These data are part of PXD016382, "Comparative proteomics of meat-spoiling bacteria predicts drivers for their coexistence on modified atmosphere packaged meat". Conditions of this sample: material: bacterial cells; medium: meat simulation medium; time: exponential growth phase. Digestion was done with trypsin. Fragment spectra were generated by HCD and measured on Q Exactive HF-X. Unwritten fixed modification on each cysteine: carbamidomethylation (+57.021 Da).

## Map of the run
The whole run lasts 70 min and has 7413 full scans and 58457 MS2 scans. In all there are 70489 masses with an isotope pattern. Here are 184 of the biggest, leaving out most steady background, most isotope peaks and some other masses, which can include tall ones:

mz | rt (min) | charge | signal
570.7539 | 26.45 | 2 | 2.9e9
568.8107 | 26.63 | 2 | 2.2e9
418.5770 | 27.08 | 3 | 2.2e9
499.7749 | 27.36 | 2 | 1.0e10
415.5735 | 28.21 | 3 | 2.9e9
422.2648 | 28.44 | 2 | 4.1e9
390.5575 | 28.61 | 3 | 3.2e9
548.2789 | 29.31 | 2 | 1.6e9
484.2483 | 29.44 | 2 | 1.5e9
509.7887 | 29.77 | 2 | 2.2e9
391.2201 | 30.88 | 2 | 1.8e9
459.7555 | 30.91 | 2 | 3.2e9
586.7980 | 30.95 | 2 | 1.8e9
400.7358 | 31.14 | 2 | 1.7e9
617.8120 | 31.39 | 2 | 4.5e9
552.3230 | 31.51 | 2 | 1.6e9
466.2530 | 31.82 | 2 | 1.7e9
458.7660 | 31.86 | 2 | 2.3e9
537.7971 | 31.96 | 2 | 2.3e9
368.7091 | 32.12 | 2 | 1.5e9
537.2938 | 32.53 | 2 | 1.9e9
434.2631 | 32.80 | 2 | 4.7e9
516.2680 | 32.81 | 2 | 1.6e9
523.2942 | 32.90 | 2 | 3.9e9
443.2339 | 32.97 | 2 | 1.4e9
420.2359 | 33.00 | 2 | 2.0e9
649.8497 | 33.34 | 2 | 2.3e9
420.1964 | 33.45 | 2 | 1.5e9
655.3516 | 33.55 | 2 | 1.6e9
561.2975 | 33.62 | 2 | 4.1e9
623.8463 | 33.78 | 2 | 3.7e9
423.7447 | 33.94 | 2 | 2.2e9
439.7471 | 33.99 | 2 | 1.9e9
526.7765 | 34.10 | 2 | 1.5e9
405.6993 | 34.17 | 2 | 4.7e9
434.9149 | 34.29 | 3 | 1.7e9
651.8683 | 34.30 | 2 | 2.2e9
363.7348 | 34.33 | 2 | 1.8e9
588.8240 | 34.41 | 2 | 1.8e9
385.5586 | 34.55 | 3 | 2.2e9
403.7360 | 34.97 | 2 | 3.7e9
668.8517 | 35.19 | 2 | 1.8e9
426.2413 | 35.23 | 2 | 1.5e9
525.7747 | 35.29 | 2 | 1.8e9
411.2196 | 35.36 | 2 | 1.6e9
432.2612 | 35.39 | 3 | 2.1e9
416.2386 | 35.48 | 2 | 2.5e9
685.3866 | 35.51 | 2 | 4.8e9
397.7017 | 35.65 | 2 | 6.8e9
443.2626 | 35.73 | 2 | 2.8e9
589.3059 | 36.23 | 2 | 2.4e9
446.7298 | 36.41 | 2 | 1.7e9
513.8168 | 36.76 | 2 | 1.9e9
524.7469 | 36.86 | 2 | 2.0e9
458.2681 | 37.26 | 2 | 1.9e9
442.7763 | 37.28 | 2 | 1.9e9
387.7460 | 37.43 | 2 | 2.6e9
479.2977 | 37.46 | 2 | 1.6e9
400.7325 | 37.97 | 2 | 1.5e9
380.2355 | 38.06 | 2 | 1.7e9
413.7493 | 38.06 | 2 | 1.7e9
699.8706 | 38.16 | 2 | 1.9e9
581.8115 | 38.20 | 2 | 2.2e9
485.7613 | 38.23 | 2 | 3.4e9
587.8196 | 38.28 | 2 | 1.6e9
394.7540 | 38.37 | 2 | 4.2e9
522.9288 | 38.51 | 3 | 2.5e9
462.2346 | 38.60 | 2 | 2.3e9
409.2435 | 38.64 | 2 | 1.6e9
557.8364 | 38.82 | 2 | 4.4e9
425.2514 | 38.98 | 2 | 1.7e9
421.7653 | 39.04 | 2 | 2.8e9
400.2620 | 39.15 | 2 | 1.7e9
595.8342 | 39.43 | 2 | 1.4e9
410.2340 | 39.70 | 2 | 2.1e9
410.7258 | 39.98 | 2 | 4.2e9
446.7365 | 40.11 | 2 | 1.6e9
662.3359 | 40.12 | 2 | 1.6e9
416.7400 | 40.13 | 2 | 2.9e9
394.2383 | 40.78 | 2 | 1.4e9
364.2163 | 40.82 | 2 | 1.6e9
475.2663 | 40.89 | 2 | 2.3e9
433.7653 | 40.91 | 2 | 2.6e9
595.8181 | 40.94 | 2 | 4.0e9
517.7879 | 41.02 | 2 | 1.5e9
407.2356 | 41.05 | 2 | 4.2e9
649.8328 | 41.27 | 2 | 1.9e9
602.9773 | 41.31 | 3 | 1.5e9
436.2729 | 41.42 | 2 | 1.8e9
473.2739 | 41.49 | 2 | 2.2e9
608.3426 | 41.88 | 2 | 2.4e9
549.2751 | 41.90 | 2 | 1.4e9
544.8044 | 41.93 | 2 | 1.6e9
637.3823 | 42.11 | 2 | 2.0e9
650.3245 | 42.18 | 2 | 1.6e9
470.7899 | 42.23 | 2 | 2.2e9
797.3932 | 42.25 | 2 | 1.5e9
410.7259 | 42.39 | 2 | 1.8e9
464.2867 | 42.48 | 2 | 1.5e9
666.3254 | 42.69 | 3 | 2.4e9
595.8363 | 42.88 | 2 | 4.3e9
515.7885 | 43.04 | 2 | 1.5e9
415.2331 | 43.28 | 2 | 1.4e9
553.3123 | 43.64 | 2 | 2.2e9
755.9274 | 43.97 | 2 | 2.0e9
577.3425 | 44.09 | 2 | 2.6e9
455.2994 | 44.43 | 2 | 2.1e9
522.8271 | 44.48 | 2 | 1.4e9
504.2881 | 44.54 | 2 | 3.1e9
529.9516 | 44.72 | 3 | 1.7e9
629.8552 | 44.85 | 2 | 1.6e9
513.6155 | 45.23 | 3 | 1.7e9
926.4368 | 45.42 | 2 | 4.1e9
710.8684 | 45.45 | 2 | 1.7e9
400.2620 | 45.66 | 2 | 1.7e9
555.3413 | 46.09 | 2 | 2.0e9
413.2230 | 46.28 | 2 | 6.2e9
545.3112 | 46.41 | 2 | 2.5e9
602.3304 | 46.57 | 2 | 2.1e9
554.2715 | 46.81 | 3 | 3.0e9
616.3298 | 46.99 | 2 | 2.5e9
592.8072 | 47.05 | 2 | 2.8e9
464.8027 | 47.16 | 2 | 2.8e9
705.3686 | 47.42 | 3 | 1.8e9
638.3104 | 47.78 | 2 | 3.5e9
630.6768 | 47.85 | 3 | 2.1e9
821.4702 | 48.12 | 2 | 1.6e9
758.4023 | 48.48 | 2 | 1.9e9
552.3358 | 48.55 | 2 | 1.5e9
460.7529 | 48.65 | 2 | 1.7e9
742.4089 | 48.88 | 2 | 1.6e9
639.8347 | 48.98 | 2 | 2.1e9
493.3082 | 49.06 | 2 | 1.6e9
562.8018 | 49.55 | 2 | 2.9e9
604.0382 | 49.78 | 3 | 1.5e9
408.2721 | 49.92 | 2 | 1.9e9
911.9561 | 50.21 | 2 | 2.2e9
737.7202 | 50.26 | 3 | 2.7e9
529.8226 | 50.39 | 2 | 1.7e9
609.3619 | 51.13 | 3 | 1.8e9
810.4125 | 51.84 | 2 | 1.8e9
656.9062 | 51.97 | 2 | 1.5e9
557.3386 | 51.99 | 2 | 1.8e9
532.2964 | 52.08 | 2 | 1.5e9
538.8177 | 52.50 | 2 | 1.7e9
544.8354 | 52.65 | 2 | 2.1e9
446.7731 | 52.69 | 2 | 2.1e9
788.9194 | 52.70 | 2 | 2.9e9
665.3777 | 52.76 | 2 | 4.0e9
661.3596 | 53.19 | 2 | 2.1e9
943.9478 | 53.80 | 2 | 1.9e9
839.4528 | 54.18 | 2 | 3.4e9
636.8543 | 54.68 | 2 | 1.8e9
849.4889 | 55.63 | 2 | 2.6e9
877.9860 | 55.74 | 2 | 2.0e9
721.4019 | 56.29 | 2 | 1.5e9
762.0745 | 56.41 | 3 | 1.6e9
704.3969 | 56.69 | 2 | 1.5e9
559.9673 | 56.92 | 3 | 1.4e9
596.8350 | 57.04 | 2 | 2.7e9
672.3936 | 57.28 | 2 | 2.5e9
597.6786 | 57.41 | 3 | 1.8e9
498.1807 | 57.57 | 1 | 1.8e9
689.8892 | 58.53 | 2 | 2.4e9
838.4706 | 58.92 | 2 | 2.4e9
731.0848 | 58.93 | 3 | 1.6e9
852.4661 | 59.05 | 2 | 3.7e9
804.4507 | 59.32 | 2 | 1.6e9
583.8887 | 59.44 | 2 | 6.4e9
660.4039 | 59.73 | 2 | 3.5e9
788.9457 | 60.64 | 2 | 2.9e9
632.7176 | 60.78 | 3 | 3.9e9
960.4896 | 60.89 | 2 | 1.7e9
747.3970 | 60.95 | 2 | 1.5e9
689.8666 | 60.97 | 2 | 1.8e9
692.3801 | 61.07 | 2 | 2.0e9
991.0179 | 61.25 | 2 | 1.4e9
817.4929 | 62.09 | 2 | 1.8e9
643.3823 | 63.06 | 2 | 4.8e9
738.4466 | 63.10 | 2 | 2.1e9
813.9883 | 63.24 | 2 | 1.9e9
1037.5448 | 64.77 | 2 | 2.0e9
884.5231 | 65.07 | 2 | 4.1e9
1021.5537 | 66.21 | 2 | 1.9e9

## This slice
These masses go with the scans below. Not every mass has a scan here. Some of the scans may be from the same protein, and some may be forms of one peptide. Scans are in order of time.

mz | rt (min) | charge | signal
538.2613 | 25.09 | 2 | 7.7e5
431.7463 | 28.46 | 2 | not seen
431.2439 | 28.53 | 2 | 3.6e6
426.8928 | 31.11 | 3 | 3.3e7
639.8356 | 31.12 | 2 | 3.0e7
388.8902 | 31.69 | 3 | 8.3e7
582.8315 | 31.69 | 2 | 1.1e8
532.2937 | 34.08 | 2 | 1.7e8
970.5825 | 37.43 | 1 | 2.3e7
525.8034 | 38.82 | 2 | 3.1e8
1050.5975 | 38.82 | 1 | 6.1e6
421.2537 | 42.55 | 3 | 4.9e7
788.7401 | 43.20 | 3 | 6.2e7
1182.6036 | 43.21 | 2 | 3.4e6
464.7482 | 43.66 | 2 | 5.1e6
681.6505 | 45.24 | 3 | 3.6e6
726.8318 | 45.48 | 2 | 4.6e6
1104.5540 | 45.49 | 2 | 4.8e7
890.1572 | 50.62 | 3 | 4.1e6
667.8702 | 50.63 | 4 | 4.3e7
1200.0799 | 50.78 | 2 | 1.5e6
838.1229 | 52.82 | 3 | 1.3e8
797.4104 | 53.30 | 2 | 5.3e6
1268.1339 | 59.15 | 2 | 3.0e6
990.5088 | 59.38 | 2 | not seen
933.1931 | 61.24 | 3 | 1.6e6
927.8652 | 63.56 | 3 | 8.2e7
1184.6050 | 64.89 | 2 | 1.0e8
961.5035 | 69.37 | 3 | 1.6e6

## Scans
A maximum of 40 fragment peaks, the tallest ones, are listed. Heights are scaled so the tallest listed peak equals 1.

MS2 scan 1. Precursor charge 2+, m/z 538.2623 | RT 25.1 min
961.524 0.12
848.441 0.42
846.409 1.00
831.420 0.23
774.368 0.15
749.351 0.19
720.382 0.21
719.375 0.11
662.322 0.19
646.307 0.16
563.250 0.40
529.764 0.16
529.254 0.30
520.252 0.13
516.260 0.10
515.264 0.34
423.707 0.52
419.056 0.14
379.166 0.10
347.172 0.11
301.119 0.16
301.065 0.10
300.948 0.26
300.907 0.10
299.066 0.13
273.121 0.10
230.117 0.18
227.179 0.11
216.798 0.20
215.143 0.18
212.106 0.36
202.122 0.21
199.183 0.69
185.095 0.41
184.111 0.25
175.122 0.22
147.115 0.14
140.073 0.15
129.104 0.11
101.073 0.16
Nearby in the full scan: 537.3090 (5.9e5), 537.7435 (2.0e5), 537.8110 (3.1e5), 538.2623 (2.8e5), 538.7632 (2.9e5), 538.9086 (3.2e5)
Ion assignments: 175.122 y1 +R; 347.172 y3 +GD; 563.250 y5 +SE; 662.322 y6 +V; 749.351 y7 +S; 846.409 y8 +P; 423.707 y8 2+; 230.117 b2 +QT; 273.121 y2-NH3; 212.106 b2-H2O; 101.073 a1; 202.122 a2; 529.254 precursor-H2O 2+; 185.095 internal-PS
ID: QTPSVSEGDR (prob. 99%)
Source protein: DNA-directed RNA polymerase subunit beta (rpoB, A0A1D2JV75)

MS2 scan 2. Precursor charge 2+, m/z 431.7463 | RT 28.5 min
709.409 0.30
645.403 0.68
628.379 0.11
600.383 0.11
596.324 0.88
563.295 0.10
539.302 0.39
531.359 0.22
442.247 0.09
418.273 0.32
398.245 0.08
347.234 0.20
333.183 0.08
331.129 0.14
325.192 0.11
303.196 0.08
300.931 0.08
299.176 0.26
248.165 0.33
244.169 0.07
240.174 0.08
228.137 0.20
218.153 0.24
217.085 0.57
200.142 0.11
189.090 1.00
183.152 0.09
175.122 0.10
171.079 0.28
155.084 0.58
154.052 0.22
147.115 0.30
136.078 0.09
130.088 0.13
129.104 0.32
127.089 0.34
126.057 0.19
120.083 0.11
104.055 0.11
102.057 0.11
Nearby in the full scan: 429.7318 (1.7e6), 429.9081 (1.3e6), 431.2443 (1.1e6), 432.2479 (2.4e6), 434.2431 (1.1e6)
Ion assignments: 147.115 y1 +K; 248.165 y2 +T; 347.234 y3 +V; 418.273 y4 +A; 531.359 y5 +L; 645.403 y6 +N; 217.085 b2 +SE; 331.129 b3 +N; 129.104 y1-H2O; 130.088 y1-NH3; 628.379 y6-NH3; 189.090 a2; 299.176 internal-NLA; 398.245 internal-NLAV; 102.057 imm. E
ID: SENLAVTK as its M+1 isotope (prob. 99%)
Source protein: DNA-directed RNA polymerase subunit beta (rpoB, A0A1D2JV75)

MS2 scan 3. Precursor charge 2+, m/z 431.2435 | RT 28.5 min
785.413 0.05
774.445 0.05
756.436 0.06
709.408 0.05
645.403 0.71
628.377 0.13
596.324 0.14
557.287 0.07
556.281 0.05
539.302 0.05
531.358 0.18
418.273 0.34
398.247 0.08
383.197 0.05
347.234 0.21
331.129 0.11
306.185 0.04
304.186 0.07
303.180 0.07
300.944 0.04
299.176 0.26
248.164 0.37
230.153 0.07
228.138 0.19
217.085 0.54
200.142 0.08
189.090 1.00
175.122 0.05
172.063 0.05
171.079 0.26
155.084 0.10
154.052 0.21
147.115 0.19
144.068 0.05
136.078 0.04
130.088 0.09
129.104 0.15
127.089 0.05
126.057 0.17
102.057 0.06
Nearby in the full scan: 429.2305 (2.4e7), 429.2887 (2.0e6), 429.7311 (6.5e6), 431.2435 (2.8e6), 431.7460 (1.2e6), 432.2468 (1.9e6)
Ion assignments: 147.115 y1 +K; 248.164 y2 +T; 347.234 y3 +V; 418.273 y4 +A; 531.358 y5 +L; 645.403 y6 +N; 774.445 y7 +E; 217.085 b2 +SE; 331.129 b3 +N; 129.104 y1-H2O; 130.088 y1-NH3; 230.153 y2-H2O; 628.377 y6-NH3; 756.436 y7-H2O; 189.090 a2; 200.142 internal-NL-CO; 228.138 internal-NL; 299.176 internal-NLA; 398.247 internal-NLAV; 102.057 imm. E
ID: SENLAVTK (prob. 99%)
Source protein: DNA-directed RNA polymerase subunit beta (rpoB, A0A1D2JV75)

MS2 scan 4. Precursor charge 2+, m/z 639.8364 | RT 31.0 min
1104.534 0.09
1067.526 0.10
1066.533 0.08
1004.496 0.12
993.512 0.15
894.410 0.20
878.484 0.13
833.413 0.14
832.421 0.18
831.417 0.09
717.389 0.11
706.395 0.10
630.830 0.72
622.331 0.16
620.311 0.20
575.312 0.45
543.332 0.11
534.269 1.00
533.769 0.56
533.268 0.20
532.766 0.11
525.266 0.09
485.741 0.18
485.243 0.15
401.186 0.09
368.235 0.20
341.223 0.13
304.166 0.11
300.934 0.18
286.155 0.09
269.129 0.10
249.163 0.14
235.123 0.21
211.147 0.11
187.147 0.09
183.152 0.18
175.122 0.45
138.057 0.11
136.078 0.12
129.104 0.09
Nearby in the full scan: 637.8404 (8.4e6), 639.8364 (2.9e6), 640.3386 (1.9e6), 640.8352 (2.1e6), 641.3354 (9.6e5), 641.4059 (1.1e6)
Ion assignments: 175.122 y1 +R; 543.332 y5; 706.395 y6 +Y; 878.484 y8 +AT; 993.512 y9 +D; 575.312 y10 2+ +R; 286.155 b2 +ER; 401.186 b3 +D; 894.410 b8; 1104.534 b10 +PL; 368.235 y3-NH3; 269.129 b2-NH3; 630.830 precursor-H2O 2+; 136.078 imm. Y
ID: ERDATYSAPLR (prob. 99%)
Source protein: DNA-directed RNA polymerase subunit beta (rpoB, A0A1D2JV75)

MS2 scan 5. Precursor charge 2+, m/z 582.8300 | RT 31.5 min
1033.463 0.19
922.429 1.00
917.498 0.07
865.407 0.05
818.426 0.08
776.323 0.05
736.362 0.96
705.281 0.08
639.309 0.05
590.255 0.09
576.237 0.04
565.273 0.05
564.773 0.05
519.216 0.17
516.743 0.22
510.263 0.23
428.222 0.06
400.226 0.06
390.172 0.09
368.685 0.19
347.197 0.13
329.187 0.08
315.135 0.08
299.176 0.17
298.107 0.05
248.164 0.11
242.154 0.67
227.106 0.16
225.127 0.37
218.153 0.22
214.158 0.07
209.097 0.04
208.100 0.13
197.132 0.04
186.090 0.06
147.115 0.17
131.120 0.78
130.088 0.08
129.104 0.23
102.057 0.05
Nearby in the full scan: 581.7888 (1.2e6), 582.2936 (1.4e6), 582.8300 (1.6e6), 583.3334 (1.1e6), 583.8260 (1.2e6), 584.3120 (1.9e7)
Ion assignments: 147.115 y1 +K; 248.164 y2 +T; 818.426 b7; 917.498 b8 +V; 130.088 y1-NH3
ID: FRSENLAVTK (prob. 90%)
Source protein: DNA-directed RNA polymerase subunit beta (rpoB, A0A1D2JV75)

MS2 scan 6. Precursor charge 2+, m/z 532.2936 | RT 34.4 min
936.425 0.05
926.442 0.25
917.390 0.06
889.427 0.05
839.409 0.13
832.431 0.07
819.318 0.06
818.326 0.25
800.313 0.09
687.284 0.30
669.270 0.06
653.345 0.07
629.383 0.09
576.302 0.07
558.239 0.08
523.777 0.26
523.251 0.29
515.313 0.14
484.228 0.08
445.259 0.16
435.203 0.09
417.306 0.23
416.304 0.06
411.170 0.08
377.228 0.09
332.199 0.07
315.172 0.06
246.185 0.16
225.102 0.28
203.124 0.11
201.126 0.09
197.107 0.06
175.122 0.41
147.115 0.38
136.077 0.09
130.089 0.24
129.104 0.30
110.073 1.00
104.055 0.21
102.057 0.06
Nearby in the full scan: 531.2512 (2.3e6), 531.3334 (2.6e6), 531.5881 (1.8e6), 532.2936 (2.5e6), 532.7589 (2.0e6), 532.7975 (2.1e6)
Ion assignments: 175.122 y1 +R; 445.259 y4 +NVG; 629.383 y6 +LA; 435.203 b3 +RYD; 523.777 precursor-NH3 2+; 136.077 imm. Y
ID: RYDLANVGR (prob. 99%)
Source protein: DNA-directed RNA polymerase subunit beta (rpoB, A0A1D2JV75)
Likely also present: HSADFEMVK (2+, m/z 532.26): 147.115 y1; 225.102 b2; 246.185 y2; 377.228 y3; 411.170 b4; 558.239 b5; 653.345 y5; 687.284 b6; 818.326 b7; 839.409 y7; 917.390 b8; 926.442 y8

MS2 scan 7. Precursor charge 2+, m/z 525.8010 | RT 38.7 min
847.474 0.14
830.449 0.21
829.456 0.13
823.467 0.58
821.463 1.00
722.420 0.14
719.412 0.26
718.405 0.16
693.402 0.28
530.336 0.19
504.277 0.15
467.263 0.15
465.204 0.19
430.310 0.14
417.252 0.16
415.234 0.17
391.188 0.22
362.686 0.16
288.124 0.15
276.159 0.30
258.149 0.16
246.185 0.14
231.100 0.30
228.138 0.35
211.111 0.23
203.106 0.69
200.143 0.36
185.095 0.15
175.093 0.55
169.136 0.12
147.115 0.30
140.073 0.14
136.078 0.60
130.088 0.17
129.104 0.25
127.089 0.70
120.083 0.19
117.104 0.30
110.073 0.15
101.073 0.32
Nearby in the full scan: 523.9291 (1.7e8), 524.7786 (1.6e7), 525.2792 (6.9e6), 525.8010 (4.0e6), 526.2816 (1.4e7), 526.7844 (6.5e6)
Ion assignments: 147.115 y1 +K; 246.185 y2 +V; 430.310 y4 +AI; 722.420 y6 +YE; 823.467 y7 +T; 228.138 b2 +VQ; 129.104 y1-H2O; 130.088 y1-NH3; 467.263 y8-H2O 2+; 211.111 b2-NH3; 200.143 a2; 465.204 internal-TYEA; 101.073 imm. Q; 136.078 imm. Y
ID: VQTYEAIVK (prob. 99%)
Source protein: DNA-directed RNA polymerase subunit beta (rpoB, A0A1D2JV75)

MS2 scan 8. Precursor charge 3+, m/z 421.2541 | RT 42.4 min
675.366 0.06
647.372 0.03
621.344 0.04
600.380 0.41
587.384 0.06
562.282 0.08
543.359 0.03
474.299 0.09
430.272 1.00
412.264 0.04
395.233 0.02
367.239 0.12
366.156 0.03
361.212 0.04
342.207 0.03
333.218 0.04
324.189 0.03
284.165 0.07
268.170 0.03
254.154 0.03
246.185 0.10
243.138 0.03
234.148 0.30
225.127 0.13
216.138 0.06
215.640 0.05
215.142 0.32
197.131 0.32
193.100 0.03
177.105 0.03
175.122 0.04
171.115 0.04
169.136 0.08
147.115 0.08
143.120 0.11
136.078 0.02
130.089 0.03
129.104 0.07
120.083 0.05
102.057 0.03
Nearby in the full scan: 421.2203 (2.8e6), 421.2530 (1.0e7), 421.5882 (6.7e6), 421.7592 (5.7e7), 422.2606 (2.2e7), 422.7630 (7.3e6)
Ion assignments: 147.115 y1 +K; 246.185 y2 +V; 361.212 y3 +D; 474.299 y4 +L; 587.384 y5 +I; 197.131 b2 +VP; 562.282 b7; 675.366 b8 +I; 129.104 y1-H2O; 130.089 y1-NH3; 169.136 a2; 647.372 a8; 342.207 internal-ILD
ID: VPHGGGGIILDVK (prob. 99%)
Source protein: DNA-directed RNA polymerase subunit beta (rpoB, A0A1D2JV75)
Likely also present: ELGLPVSK (2+, m/z 421.76): 234.148 y2; 243.138 b2; 333.218 y3; 430.272 y4; 543.359 y5; 600.380 y6

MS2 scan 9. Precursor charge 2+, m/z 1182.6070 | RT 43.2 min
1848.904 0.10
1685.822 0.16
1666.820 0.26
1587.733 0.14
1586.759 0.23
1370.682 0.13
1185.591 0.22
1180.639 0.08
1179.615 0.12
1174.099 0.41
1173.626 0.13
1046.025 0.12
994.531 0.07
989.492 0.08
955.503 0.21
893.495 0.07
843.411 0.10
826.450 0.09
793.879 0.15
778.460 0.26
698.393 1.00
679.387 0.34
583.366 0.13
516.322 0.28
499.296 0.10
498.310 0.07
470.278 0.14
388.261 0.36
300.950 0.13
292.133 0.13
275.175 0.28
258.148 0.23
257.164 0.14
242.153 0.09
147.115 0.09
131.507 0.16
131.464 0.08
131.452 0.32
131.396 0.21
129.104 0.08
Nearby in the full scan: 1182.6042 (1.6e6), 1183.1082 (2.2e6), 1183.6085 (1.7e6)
Ion assignments: 147.115 y1 +K; 275.175 y2 +Q; 388.261 y3 +L; 516.322 y4 +Q; 679.387 y5 +Y; 778.460 y6 +V; 893.495 y7 +D; 994.531 y8 +T; 1179.615 y10 +GQ; 1666.820 y15; 470.278 b4; 583.366 b5 +I; 698.393 b6 +D; 826.450 b8 +GA; 955.503 b9 +E; 1185.591 b11 +TE; 1370.682 b13 +GQ; 1586.759 b15 +TD; 793.879 b15 2+; 1685.822 b16 +V; 843.411 b16 2+; 1848.904 b17 +Y; 129.104 y1-H2O; 257.164 y2-H2O; 258.148 y2-NH3; 498.310 y4-H2O; 499.296 y4-NH3; 1174.099 precursor-NH3 2+; 242.153 internal-QL; 292.133 internal-YQ
ID: RIAEIDGAETEGQTDVYQLQK (prob. 99%)
Source protein: DNA-directed RNA polymerase subunit beta (rpoB, A0A1D2JV75)

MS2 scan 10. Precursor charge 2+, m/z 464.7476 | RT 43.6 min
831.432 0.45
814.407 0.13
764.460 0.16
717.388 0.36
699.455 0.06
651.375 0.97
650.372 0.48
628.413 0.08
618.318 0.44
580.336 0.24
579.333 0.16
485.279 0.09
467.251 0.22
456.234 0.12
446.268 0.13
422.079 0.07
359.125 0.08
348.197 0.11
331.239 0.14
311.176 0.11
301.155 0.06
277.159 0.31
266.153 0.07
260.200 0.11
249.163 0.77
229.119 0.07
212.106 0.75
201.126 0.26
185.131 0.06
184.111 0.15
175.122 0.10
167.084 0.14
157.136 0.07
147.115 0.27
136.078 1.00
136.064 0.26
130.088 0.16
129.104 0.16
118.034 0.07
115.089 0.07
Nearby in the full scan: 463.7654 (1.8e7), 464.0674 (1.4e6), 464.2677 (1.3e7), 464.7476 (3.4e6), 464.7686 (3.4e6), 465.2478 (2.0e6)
Ion assignments: 147.115 y1 +K; 260.200 y2 +L; 331.239 y3 +A; 446.268 y4 +D; 618.318 y6 +GD; 717.388 y7 +V; 831.432 y8 +N; 212.106 b2 +PN; 311.176 b3 +V; 129.104 y1-H2O; 130.088 y1-NH3; 814.407 y8-NH3; 184.111 a2; 456.234 precursor-NH3 2+; 359.125 internal-GDDA
ID: PNVGDDALK (prob. 99%)
Source protein: DNA-directed RNA polymerase subunit beta (rpoB, A0A1D2JV75)

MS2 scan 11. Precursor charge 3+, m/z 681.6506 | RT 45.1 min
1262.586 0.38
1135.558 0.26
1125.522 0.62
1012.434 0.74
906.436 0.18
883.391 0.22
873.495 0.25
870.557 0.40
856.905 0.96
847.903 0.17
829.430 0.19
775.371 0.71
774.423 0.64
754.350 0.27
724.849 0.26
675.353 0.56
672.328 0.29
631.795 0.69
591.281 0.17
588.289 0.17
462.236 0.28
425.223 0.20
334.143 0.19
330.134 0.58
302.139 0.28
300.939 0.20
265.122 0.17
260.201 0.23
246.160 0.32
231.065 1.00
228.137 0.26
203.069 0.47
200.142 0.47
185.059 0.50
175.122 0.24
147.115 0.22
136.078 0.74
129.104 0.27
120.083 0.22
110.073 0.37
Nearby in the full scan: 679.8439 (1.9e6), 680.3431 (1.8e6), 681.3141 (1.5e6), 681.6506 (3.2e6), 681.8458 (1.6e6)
Ion assignments: 175.122 y1 +R; 246.160 y2 +A; 462.236 y4 +SE; 591.281 y5 +E; 754.350 y6 +Y; 883.391 y7 +E; 1012.434 y8 +E; 1125.522 y9 +I; 1262.586 y10 +H; 631.795 y10 2+; 724.849 y12 2+ +SV; 775.371 y13 2+ +T; 856.905 y14 2+ +Y; 906.436 y15 2+ +V; 231.065 b2 +DD; 330.134 b3 +V; 672.328 y11-H2O 2+; 847.903 y14-H2O 2+; 203.069 a2; 302.139 a3; 265.122 internal-YT; 425.223 internal-TSVH; 110.073 imm. H; 136.078 imm. Y
ID: DDVYTSVHIEEYESEAR as its M+1 isotope (prob. 99%)
Source protein: DNA-directed RNA polymerase subunit beta (rpoB, A0A1D2JV75)

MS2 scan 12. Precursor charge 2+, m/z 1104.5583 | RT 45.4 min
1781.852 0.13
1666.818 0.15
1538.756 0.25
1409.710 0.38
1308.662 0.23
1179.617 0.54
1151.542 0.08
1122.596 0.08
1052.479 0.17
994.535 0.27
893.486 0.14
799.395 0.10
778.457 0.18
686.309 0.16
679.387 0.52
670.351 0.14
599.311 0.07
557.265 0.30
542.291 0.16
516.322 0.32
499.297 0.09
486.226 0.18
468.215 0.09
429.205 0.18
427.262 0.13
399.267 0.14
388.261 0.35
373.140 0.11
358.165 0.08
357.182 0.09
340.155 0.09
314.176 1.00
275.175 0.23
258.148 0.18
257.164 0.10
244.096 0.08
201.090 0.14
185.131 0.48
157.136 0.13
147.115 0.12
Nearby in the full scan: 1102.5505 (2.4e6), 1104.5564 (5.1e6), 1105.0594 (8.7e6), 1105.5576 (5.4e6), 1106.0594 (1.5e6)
Relative to scan 9, the neutral mass is about 156.10 Da lighter. The peaks in common include scan 9's y3, y4, y5, y6, y7, y8, y10 and y15. Moved by the same mass: scan 9's b4 to 314.176 (b3 here), b5 to 427.262 (b4 here), b6 to 542.291 (b5 here), b8 to 670.351 (b7 here), b9 to 799.395 (b8 here).
Ion assignments: 147.115 y1 +K; 275.175 y2 +Q; 388.261 y3 +L; 516.322 y4 +Q; 679.387 y5 +Y; 778.457 y6 +V; 893.486 y7 +D; 994.535 y8 +T; 1122.596 y9 +Q; 1179.617 y10 +G; 1308.662 y11 +E; 1409.710 y12 +T; 1538.756 y13 +E; 1666.818 y15 +GA; 1781.852 y16 +D; 185.131 b2 +IA; 314.176 b3 +E; 427.262 b4 +I; 542.291 b5 +D; 599.311 b6 +G; 670.351 b7 +A; 799.395 b8 +E; 257.164 y2-H2O; 258.148 y2-NH3; 499.297 y4-NH3; 157.136 a2; 399.267 a4; 201.090 internal-AE; 244.096 internal-DGA; 340.155 internal-EID-H2O; 357.182 internal-IDGA; 358.165 internal-EID; 373.140 internal-DGAE; 429.205 internal-AEID
ID: IAEIDGAETEGQTDVYQLQK (prob. 99%)
Source protein: DNA-directed RNA polymerase subunit beta (rpoB, A0A1D2JV75)

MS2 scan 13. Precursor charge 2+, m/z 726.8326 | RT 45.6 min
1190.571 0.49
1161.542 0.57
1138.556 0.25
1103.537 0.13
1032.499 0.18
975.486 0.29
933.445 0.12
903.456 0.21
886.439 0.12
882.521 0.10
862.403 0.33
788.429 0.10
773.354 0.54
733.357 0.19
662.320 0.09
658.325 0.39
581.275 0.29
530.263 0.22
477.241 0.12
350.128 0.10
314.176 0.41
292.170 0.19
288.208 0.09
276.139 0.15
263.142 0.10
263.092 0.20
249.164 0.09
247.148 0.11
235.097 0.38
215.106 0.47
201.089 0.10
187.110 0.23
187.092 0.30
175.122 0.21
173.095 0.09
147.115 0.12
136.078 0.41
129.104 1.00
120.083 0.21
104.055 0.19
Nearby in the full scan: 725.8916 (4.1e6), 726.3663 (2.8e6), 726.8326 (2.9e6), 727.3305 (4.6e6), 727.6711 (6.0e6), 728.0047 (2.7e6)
Ion assignments: 175.122 y1 +R; 288.208 y2 +L; 788.429 y6; 903.456 y7 +D; 1032.499 y8 +E; 1103.537 y9 +A; 1190.571 y10 +S; 263.092 b2 +MM; 350.128 b3 +S; 235.097 a2; 104.055 imm. M
ID: MMSAEDEEIELR (prob. 99%)
Source protein: DNA-directed RNA polymerase subunit beta (rpoB, A0A1D2JV75)

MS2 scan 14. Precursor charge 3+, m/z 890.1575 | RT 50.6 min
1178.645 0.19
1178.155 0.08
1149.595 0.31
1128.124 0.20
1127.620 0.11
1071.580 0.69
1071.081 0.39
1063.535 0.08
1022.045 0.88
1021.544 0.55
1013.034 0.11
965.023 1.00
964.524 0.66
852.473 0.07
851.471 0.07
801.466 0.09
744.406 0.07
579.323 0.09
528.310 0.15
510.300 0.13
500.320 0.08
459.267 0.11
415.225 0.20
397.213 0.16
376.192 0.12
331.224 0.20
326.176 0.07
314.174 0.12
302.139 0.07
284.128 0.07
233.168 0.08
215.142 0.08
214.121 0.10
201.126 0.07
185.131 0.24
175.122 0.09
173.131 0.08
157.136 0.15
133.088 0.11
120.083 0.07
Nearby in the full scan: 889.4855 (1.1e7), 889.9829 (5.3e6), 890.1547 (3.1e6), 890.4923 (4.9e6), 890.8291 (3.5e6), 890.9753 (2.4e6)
Ion assignments: 175.122 y1 +R; 331.224 y2 +R; 801.466 y6; 851.471 y15 2+; 964.524 y17 2+ +PE; 1021.544 y18 2+ +N; 1071.081 y19 2+ +V; 1127.620 y20 2+ +L; 1178.155 y21 2+ +T; 185.131 b2 +LA; 314.174 b3 +E; 415.225 b4 +T; 528.310 b5 +L; 1013.034 y18-NH3 2+; 397.213 b4-H2O; 510.300 b5-H2O; 157.136 a2; 214.121 internal-VN; 215.142 internal-TL; 284.128 internal-AET-H2O; 302.139 internal-AET; 965.023 y17 2+ 13C; 1022.045 y18 2+ 13C; 1071.580 y19 2+ 13C; 1128.124 y20 2+ 13C
ID: LAETLVNPETGEIVASKDEILDRR (prob. 90%)
Source protein: DNA-directed RNA polymerase subunit beta (rpoB, A0A1D2JV75)

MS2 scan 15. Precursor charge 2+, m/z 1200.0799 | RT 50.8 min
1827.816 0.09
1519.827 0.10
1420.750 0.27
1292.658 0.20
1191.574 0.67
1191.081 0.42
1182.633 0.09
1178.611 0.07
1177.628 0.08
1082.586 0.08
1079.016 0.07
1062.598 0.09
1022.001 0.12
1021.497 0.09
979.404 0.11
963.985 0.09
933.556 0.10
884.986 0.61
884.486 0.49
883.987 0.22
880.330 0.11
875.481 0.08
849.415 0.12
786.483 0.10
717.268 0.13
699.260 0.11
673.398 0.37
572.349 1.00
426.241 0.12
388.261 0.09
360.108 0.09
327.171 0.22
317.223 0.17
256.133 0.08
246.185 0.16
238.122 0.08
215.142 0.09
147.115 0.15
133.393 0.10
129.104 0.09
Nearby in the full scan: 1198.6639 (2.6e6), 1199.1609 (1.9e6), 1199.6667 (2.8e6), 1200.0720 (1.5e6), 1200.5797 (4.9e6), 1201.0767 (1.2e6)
Ion assignments: 147.115 y1 +K; 246.185 y2 +V; 317.223 y3 +A; 388.261 y4 +A; 572.349 y6 +PS; 673.398 y7 +T; 786.483 y8 +L; 933.556 y9 +F; 1062.598 y10 +E; 1177.628 y11 +D; 1292.658 y12 +D; 1420.750 y13 +K; 1519.827 y14 +V; 963.985 y17 2+ +EDY; 1021.497 y18 2+ +D; 1079.016 y19 2+ +D; 717.268 b6; 880.330 b7 +Y; 979.404 b8 +V; 1827.816 b15; 129.104 y1-H2O; 699.260 b6-H2O; 215.142 a2; 1191.081 precursor-H2O 2+; 1191.574 precursor-NH3 2+; 238.122 internal-PSA-H2O; 256.133 internal-PSA; 327.171 internal-PSAA; 360.108 internal-DDE; 426.241 internal-PSAAV; 1022.001 y18 2+ 13C
ID: ELDDEDYVKDDEFLTPSAAVK (prob. 99%)
Source protein: DNA-directed RNA polymerase subunit beta (rpoB, A0A1D2JV75)

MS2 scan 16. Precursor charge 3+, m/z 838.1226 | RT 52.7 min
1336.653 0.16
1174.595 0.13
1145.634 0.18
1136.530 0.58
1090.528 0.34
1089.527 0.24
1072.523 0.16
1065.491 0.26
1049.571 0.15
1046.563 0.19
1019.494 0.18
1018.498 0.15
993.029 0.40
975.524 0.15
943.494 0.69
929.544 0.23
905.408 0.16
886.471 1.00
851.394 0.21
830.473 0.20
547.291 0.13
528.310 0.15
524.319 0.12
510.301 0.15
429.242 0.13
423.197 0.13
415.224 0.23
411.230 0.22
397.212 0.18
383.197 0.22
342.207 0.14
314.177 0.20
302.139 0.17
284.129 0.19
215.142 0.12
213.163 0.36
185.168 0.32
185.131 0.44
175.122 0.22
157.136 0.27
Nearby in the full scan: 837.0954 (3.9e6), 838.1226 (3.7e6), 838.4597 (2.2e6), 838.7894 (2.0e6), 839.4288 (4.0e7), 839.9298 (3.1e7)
Compared with scan 14, this peptide measures about 156.10 Da lighter. Shared peaks include that scan's b2, b3, b4, b5 and y1. Shifted by that mass, divided by the ion's charge: that scan's y17 2+ to 886.471 (y16 2+ here), y18 2+ to 943.494 (y17 2+ here), y19 2+ to 993.029 (y18 2+ here), y20 2+ to 1049.571 (y19 2+ here).
Ion assignments: 175.122 y1 +R; 975.524 y8; 1046.563 y9 +A; 1145.634 y10 +V; 886.471 y16 2+; 943.494 y17 2+ +N; 993.029 y18 2+ +V; 1049.571 y19 2+ +L; 185.131 b2 +LA; 314.177 b3 +E; 415.224 b4 +T; 528.310 b5 +L; 397.212 b4-H2O; 510.301 b5-H2O; 157.136 a2; 185.168 internal-LV-CO; 213.163 internal-LV; 215.142 internal-TL; 284.129 internal-AET-H2O; 302.139 internal-AET; 342.207 internal-EIV
ID: LAETLVNPETGEIVASKDEILDR (prob. 90%)
Source protein: DNA-directed RNA polymerase subunit beta (rpoB, A0A1D2JV75)

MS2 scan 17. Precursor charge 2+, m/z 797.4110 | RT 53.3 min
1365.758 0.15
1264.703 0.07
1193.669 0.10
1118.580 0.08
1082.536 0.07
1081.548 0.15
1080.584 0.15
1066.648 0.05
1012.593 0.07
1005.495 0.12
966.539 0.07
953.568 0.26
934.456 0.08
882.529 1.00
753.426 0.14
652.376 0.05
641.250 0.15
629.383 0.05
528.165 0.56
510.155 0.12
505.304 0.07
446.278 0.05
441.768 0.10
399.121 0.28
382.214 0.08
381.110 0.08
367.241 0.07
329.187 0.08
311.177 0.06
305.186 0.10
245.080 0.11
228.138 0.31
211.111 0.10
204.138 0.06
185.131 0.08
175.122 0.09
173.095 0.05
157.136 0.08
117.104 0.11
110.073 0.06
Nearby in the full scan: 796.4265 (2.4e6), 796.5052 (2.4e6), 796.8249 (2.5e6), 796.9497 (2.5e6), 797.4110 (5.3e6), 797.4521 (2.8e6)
Ion assignments: 175.122 y1 +R; 629.383 y5; 882.529 y8 +PGV; 441.768 y8 2+; 953.568 y9 +A; 1066.648 y10 +L; 399.121 b4; 528.165 b5 +E; 641.250 b6 +L; 381.110 b4-H2O; 510.155 b5-H2O; 157.136 internal-LA-CO; 185.131 internal-LA; 245.080 internal-DE
ID: EN[Ammonia-loss]GDELAPGVNQLVR (prob. 35%)
Source protein: DNA-directed RNA polymerase subunit beta (rpoB, A0A1D2JV75), if the peptide is right

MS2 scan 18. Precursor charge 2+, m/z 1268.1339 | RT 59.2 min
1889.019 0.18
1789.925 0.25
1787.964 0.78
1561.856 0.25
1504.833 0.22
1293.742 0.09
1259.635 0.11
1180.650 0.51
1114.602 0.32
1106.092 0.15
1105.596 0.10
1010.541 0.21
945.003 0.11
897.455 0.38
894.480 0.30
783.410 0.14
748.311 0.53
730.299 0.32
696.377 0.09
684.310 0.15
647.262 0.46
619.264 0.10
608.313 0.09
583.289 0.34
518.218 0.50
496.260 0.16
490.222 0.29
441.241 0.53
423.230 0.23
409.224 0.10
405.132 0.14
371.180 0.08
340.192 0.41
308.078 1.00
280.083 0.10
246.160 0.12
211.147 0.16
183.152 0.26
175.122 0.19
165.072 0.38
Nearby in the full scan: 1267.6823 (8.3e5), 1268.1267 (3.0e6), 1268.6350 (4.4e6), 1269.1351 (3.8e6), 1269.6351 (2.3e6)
Ion assignments: 175.122 y1 +R; 246.160 y2 +A; 409.224 y3 +Y; 496.260 y4 +S; 583.289 y5 +S; 696.377 y6 +L; 783.410 y7 +S; 897.455 y8 +N; 1010.541 y9 +I; 1180.650 y11 +GL; 1293.742 y12 +I; 1504.833 y14 +PN; 1561.856 y15 +G; 1787.964 y17 +PE; 894.480 y17 2+; 1889.019 y18 +T; 945.003 y18 2+; 1114.602 y21 2+ +PIE; 308.078 b2 +M[Oxidation]C; 405.132 b3 +P; 518.218 b4 +I; 647.262 b5 +E; 748.311 b6 +T; 1106.092 y21-NH3 2+; 684.310 b6-CH4SO; 730.299 b6-H2O; 280.083 a2; 490.222 a4; 619.264 a5; 183.152 internal-PI-CO; 211.147 internal-PI; 340.192 internal-PIE; 371.180 internal-CPI; 441.241 internal-PIET; 608.313 internal-PEGPNI
ID: M[Oxidation]CPIETPEGPNIGLINSLSSYAR (prob. 99%)
Source protein: DNA-directed RNA polymerase subunit beta (rpoB, A0A1D2JV75)

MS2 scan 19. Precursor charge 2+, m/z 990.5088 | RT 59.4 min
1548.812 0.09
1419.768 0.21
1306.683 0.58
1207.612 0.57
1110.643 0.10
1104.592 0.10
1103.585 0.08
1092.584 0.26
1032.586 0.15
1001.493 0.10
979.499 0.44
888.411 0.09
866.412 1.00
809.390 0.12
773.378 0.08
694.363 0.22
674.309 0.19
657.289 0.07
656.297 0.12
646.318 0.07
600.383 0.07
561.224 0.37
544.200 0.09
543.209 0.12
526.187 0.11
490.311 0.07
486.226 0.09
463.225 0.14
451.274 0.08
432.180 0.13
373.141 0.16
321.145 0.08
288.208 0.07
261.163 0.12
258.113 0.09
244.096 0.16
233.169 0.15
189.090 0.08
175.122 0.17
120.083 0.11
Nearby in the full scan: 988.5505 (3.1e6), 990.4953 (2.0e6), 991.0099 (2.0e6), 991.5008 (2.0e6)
Ion assignments: 175.122 y1 +R; 288.208 y2 +L; 451.274 y3 +Y; 694.363 y5 +NE; 809.390 y6 +D; 866.412 y7 +G; 979.499 y8 +I; 1092.584 y9 +L; 1207.612 y10 +D; 1306.683 y11 +V; 1419.768 y12 +I; 1548.812 y13 +E; 189.090 b2 +ST; 432.180 b4 +DQ; 561.224 b5 +E; 674.309 b6 +I; 773.378 b7 +V; 888.411 b8 +D; 1001.493 b9 +L; 543.209 b5-H2O; 544.200 b5-NH3; 656.297 b6-H2O; 657.289 b6-NH3; 646.318 a6; 244.096 internal-DQ; 258.113 internal-QE; 373.141 internal-DQE; 486.226 internal-DQEI
ID: STDQEIVDLIGDNEYLR (prob. 90%)
Source protein: DNA-directed RNA polymerase subunit beta (rpoB, A0A1D2JV75)

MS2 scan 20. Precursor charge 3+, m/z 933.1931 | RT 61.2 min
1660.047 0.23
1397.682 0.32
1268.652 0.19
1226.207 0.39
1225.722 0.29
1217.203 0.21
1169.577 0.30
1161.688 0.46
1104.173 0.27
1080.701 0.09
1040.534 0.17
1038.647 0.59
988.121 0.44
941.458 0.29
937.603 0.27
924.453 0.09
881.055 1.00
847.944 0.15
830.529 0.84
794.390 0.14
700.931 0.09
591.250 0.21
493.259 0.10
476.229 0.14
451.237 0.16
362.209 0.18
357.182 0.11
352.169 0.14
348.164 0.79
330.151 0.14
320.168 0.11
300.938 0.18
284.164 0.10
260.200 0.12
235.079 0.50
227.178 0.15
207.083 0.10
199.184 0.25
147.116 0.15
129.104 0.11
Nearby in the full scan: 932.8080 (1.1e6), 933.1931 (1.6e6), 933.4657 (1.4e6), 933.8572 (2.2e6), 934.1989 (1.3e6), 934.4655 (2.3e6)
Ion assignments: 147.116 y1 +K; 260.200 y2 +I; 1080.701 y10; 1660.047 y15; 830.529 y15 2+; 881.055 y16 2+ +T; 937.603 y17 2+ +I; 988.121 y18 2+ +T; 1038.647 y19 2+ +T; 1104.173 y20 2+ +M; 1161.688 y21 2+ +D; 1225.722 y22 2+ +Q; 235.079 b2 +M[Oxidation]S; 348.164 b3 +I; 476.229 b4 +Q; 591.250 b5 +D; 129.104 y1-H2O; 1217.203 y22-NH3 2+; 284.164 b3-CH4SO; 330.151 b3-H2O; 207.083 a2; 320.168 a3; 199.184 internal-LI-CO; 227.178 internal-LI; 357.182 internal-IQD
ID: M[Oxidation]SIQDMTTITPQQLINIRPVVAAIK (prob. 90%)
Source protein: DNA-directed RNA polymerase subunit beta (rpoB, A0A1D2JV75)
Likely also present: GNPTVEVEVFTEAGGFGR (2+, m/z 933.46): 493.259 y5; 794.390 y8; 941.458 y9; 1040.534 y10; 1169.577 y11; 1268.652 y12; 1397.682 y13

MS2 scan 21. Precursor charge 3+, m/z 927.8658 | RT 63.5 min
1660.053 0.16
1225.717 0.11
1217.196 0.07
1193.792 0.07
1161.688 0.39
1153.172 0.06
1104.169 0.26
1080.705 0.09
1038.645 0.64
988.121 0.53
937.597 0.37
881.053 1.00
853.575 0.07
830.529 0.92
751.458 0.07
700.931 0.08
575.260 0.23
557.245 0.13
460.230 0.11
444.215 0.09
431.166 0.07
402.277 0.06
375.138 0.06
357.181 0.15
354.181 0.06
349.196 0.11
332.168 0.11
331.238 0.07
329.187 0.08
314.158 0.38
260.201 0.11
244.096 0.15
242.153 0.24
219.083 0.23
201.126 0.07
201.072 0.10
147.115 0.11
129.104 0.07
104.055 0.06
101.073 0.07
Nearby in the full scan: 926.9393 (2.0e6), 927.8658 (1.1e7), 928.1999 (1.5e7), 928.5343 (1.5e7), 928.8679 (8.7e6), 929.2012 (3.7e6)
Against scan 20, the neutral mass is about 15.98 Da lighter. Recurring here: scan 20's y15 2+, y16 2+, y17 2+, y18 2+, y19 2+, y20 2+, y21 2+ and y22 2+. Moved by the same mass: that scan's b5 to 575.260.
Ion assignments: 147.115 y1 +K; 260.201 y2 +I; 331.238 y3 +A; 402.277 y4 +A; 853.575 y8; 1080.705 y10 +NI; 1193.792 y11 +I; 1660.053 y15; 830.529 y15 2+; 881.053 y16 2+ +T; 937.597 y17 2+ +I; 988.121 y18 2+ +T; 1038.645 y19 2+ +T; 1104.169 y20 2+ +M; 1161.688 y21 2+ +D; 1225.717 y22 2+ +Q; 219.083 b2 +MS; 332.168 b3 +I; 460.230 b4 +Q; 575.260 b5 +D; 129.104 y1-H2O; 1153.172 y21-NH3 2+; 1217.196 y22-NH3 2+; 201.072 b2-H2O; 314.158 b3-H2O; 557.245 b5-H2O; 201.126 internal-SI; 242.153 internal-IQ; 244.096 internal-QD; 329.187 internal-SIQ; 354.181 internal-PQQ; 357.181 internal-IQD; 375.138 internal-QDM; 444.215 internal-SIQD; 101.073 imm. Q; 104.055 imm. M
ID: MSIQDMTTITPQQLINIRPVVAAIK (prob. 99%)
Source protein: DNA-directed RNA polymerase subunit beta (rpoB, A0A1D2JV75)

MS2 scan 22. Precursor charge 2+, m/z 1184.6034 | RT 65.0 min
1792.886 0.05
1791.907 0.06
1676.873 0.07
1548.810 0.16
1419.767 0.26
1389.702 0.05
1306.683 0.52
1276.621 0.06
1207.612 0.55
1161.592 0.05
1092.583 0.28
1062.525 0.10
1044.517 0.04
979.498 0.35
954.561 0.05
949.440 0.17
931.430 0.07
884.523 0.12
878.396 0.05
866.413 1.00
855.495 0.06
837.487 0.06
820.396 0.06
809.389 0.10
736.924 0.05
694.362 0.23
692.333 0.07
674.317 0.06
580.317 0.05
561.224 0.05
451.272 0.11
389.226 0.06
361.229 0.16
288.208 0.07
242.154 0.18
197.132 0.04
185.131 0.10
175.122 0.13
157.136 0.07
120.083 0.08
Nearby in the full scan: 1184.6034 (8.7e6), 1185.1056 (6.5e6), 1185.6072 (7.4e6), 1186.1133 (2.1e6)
Relative to scan 19, the neutral mass is about 388.19 Da heavier. Shared peaks include scan 19's y6, y7, y8, y9, y10, y11, y12 and y13. Moved by the same mass: that scan's b7 to 1161.592 (b11 here), b8 to 1276.621 (b12 here), b9 to 1389.702 (b13 here).
Ion assignments: 175.122 y1 +R; 288.208 y2 +L; 451.272 y3 +Y; 580.317 y4 +E; 694.362 y5 +N; 809.389 y6 +D; 866.413 y7 +G; 979.498 y8 +I; 1092.583 y9 +L; 1207.612 y10 +D; 1306.683 y11 +V; 1419.767 y12 +I; 1548.810 y13 +E; 1676.873 y14 +Q; 1791.907 y15 +D; 185.131 b2 +AL; 242.154 b3 +G; 389.226 b4 +F; 692.333 b7 +STD; 820.396 b8 +Q; 949.440 b9 +E; 1062.525 b10 +I; 1161.592 b11 +V; 1276.621 b12 +D; 1389.702 b13 +L; 931.430 b9-H2O; 1044.517 b10-H2O; 157.136 a2; 361.229 a4; 120.083 imm. F
ID: ALGFSTDQEIVDLIGDNEYLR (prob. 99%)
Source protein: DNA-directed RNA polymerase subunit beta (rpoB, A0A1D2JV75)

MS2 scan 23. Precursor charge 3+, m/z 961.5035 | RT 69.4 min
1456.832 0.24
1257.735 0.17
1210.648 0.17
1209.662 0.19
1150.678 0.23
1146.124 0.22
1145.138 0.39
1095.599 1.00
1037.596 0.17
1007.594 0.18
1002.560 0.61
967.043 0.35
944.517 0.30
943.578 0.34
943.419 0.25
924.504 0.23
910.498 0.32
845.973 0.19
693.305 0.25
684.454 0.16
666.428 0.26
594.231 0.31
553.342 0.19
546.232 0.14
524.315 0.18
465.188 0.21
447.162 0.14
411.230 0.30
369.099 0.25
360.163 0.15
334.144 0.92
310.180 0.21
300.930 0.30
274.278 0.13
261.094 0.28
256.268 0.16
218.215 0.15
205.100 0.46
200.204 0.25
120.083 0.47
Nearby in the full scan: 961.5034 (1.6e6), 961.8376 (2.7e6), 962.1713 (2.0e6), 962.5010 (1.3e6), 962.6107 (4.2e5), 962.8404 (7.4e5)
Ion assignments: 310.180 y2 +YK; 411.230 y3 +T; 524.315 y4 +L; 1007.594 y8; 1257.735 y10 +HI; 1456.832 y13 +GAA; 845.973 y15 2+ +AY; 910.498 y16 2+ +E; 967.043 y17 2+ +L; 1002.560 y18 2+ +A; 1095.599 y19 2+ +W; 1145.138 y20 2+ +V; 1209.662 y21 2+ +E; 205.100 b2 +FG; 334.144 b3 +E; 465.188 b4 +M; 594.231 b5 +E; 693.305 b6 +V; 261.094 internal-EM; 360.163 internal-MEV; 447.162 internal-GEME; 120.083 imm. F
ID: FGEMEVWALEAYGAAHILQEILTYK (prob. 99%)
Source protein: DNA-directed RNA polymerase subunit beta (rpoB, A0A1D2JV75)

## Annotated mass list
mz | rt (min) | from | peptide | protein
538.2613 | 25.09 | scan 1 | QTPSVSEGDR | rpoB
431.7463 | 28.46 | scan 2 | SENLAVTK as its M+1 isotope | rpoB
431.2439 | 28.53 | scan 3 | SENLAVTK | rpoB
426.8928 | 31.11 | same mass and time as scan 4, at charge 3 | ERDATYSAPLR | rpoB
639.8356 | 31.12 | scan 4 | ERDATYSAPLR | rpoB
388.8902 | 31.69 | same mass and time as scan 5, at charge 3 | FRSENLAVTK | rpoB
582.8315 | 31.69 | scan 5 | FRSENLAVTK | rpoB
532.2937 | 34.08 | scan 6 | RYDLANVGR | rpoB
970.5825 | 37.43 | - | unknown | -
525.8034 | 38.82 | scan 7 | VQTYEAIVK | rpoB
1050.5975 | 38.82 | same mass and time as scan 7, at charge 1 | VQTYEAIVK | rpoB
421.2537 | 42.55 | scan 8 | VPHGGGGIILDVK | rpoB
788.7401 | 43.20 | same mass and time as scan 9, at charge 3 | RIAEIDGAETEGQTDVYQLQK | rpoB
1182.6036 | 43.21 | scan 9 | RIAEIDGAETEGQTDVYQLQK | rpoB
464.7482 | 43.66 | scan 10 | PNVGDDALK | rpoB
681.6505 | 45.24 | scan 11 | DDVYTSVHIEEYESEAR as its M+1 isotope | rpoB
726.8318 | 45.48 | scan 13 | MMSAEDEEIELR | rpoB
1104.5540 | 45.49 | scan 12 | IAEIDGAETEGQTDVYQLQK | rpoB
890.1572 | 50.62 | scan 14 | LAETLVNPETGEIVASKDEILDRR | rpoB
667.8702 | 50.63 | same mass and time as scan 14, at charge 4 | LAETLVNPETGEIVASKDEILDRR | rpoB
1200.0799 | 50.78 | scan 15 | ELDDEDYVKDDEFLTPSAAVK | rpoB
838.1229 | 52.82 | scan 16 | LAETLVNPETGEIVASKDEILDR | rpoB
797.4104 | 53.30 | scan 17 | EN[Ammonia-loss]GDELAPGVNQLVR (only a guess) | rpoB, if the peptide is right
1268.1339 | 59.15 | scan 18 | M[Oxidation]CPIETPEGPNIGLINSLSSYAR | rpoB
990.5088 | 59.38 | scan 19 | STDQEIVDLIGDNEYLR | rpoB
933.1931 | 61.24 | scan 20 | M[Oxidation]SIQDMTTITPQQLINIRPVVAAIK | rpoB
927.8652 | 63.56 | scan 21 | MSIQDMTTITPQQLINIRPVVAAIK | rpoB
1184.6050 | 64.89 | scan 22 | ALGFSTDQEIVDLIGDNEYLR | rpoB
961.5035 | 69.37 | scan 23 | FGEMEVWALEAYGAAHILQEILTYK | rpoB

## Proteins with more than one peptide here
- Scans 1, 2, 3, 4, 5, 6, 7, 8, 9, 10, 11, 12, 13, 14, 15, 16, 18, 19, 20, 21, 22 and 23: 20 peptides of DNA-directed RNA polymerase subunit beta (rpoB, A0A1D2JV75). These scans cover residues 83-93, 198-218, 264-272, 290-313, 433-457, 512-534, 594-603, 692-712, 724-733, 782-798, 812-820, 877-889, 1073-1097, 1105-1113 and 1142-1174 of its 1186 residues. Scan 17 may belong here too.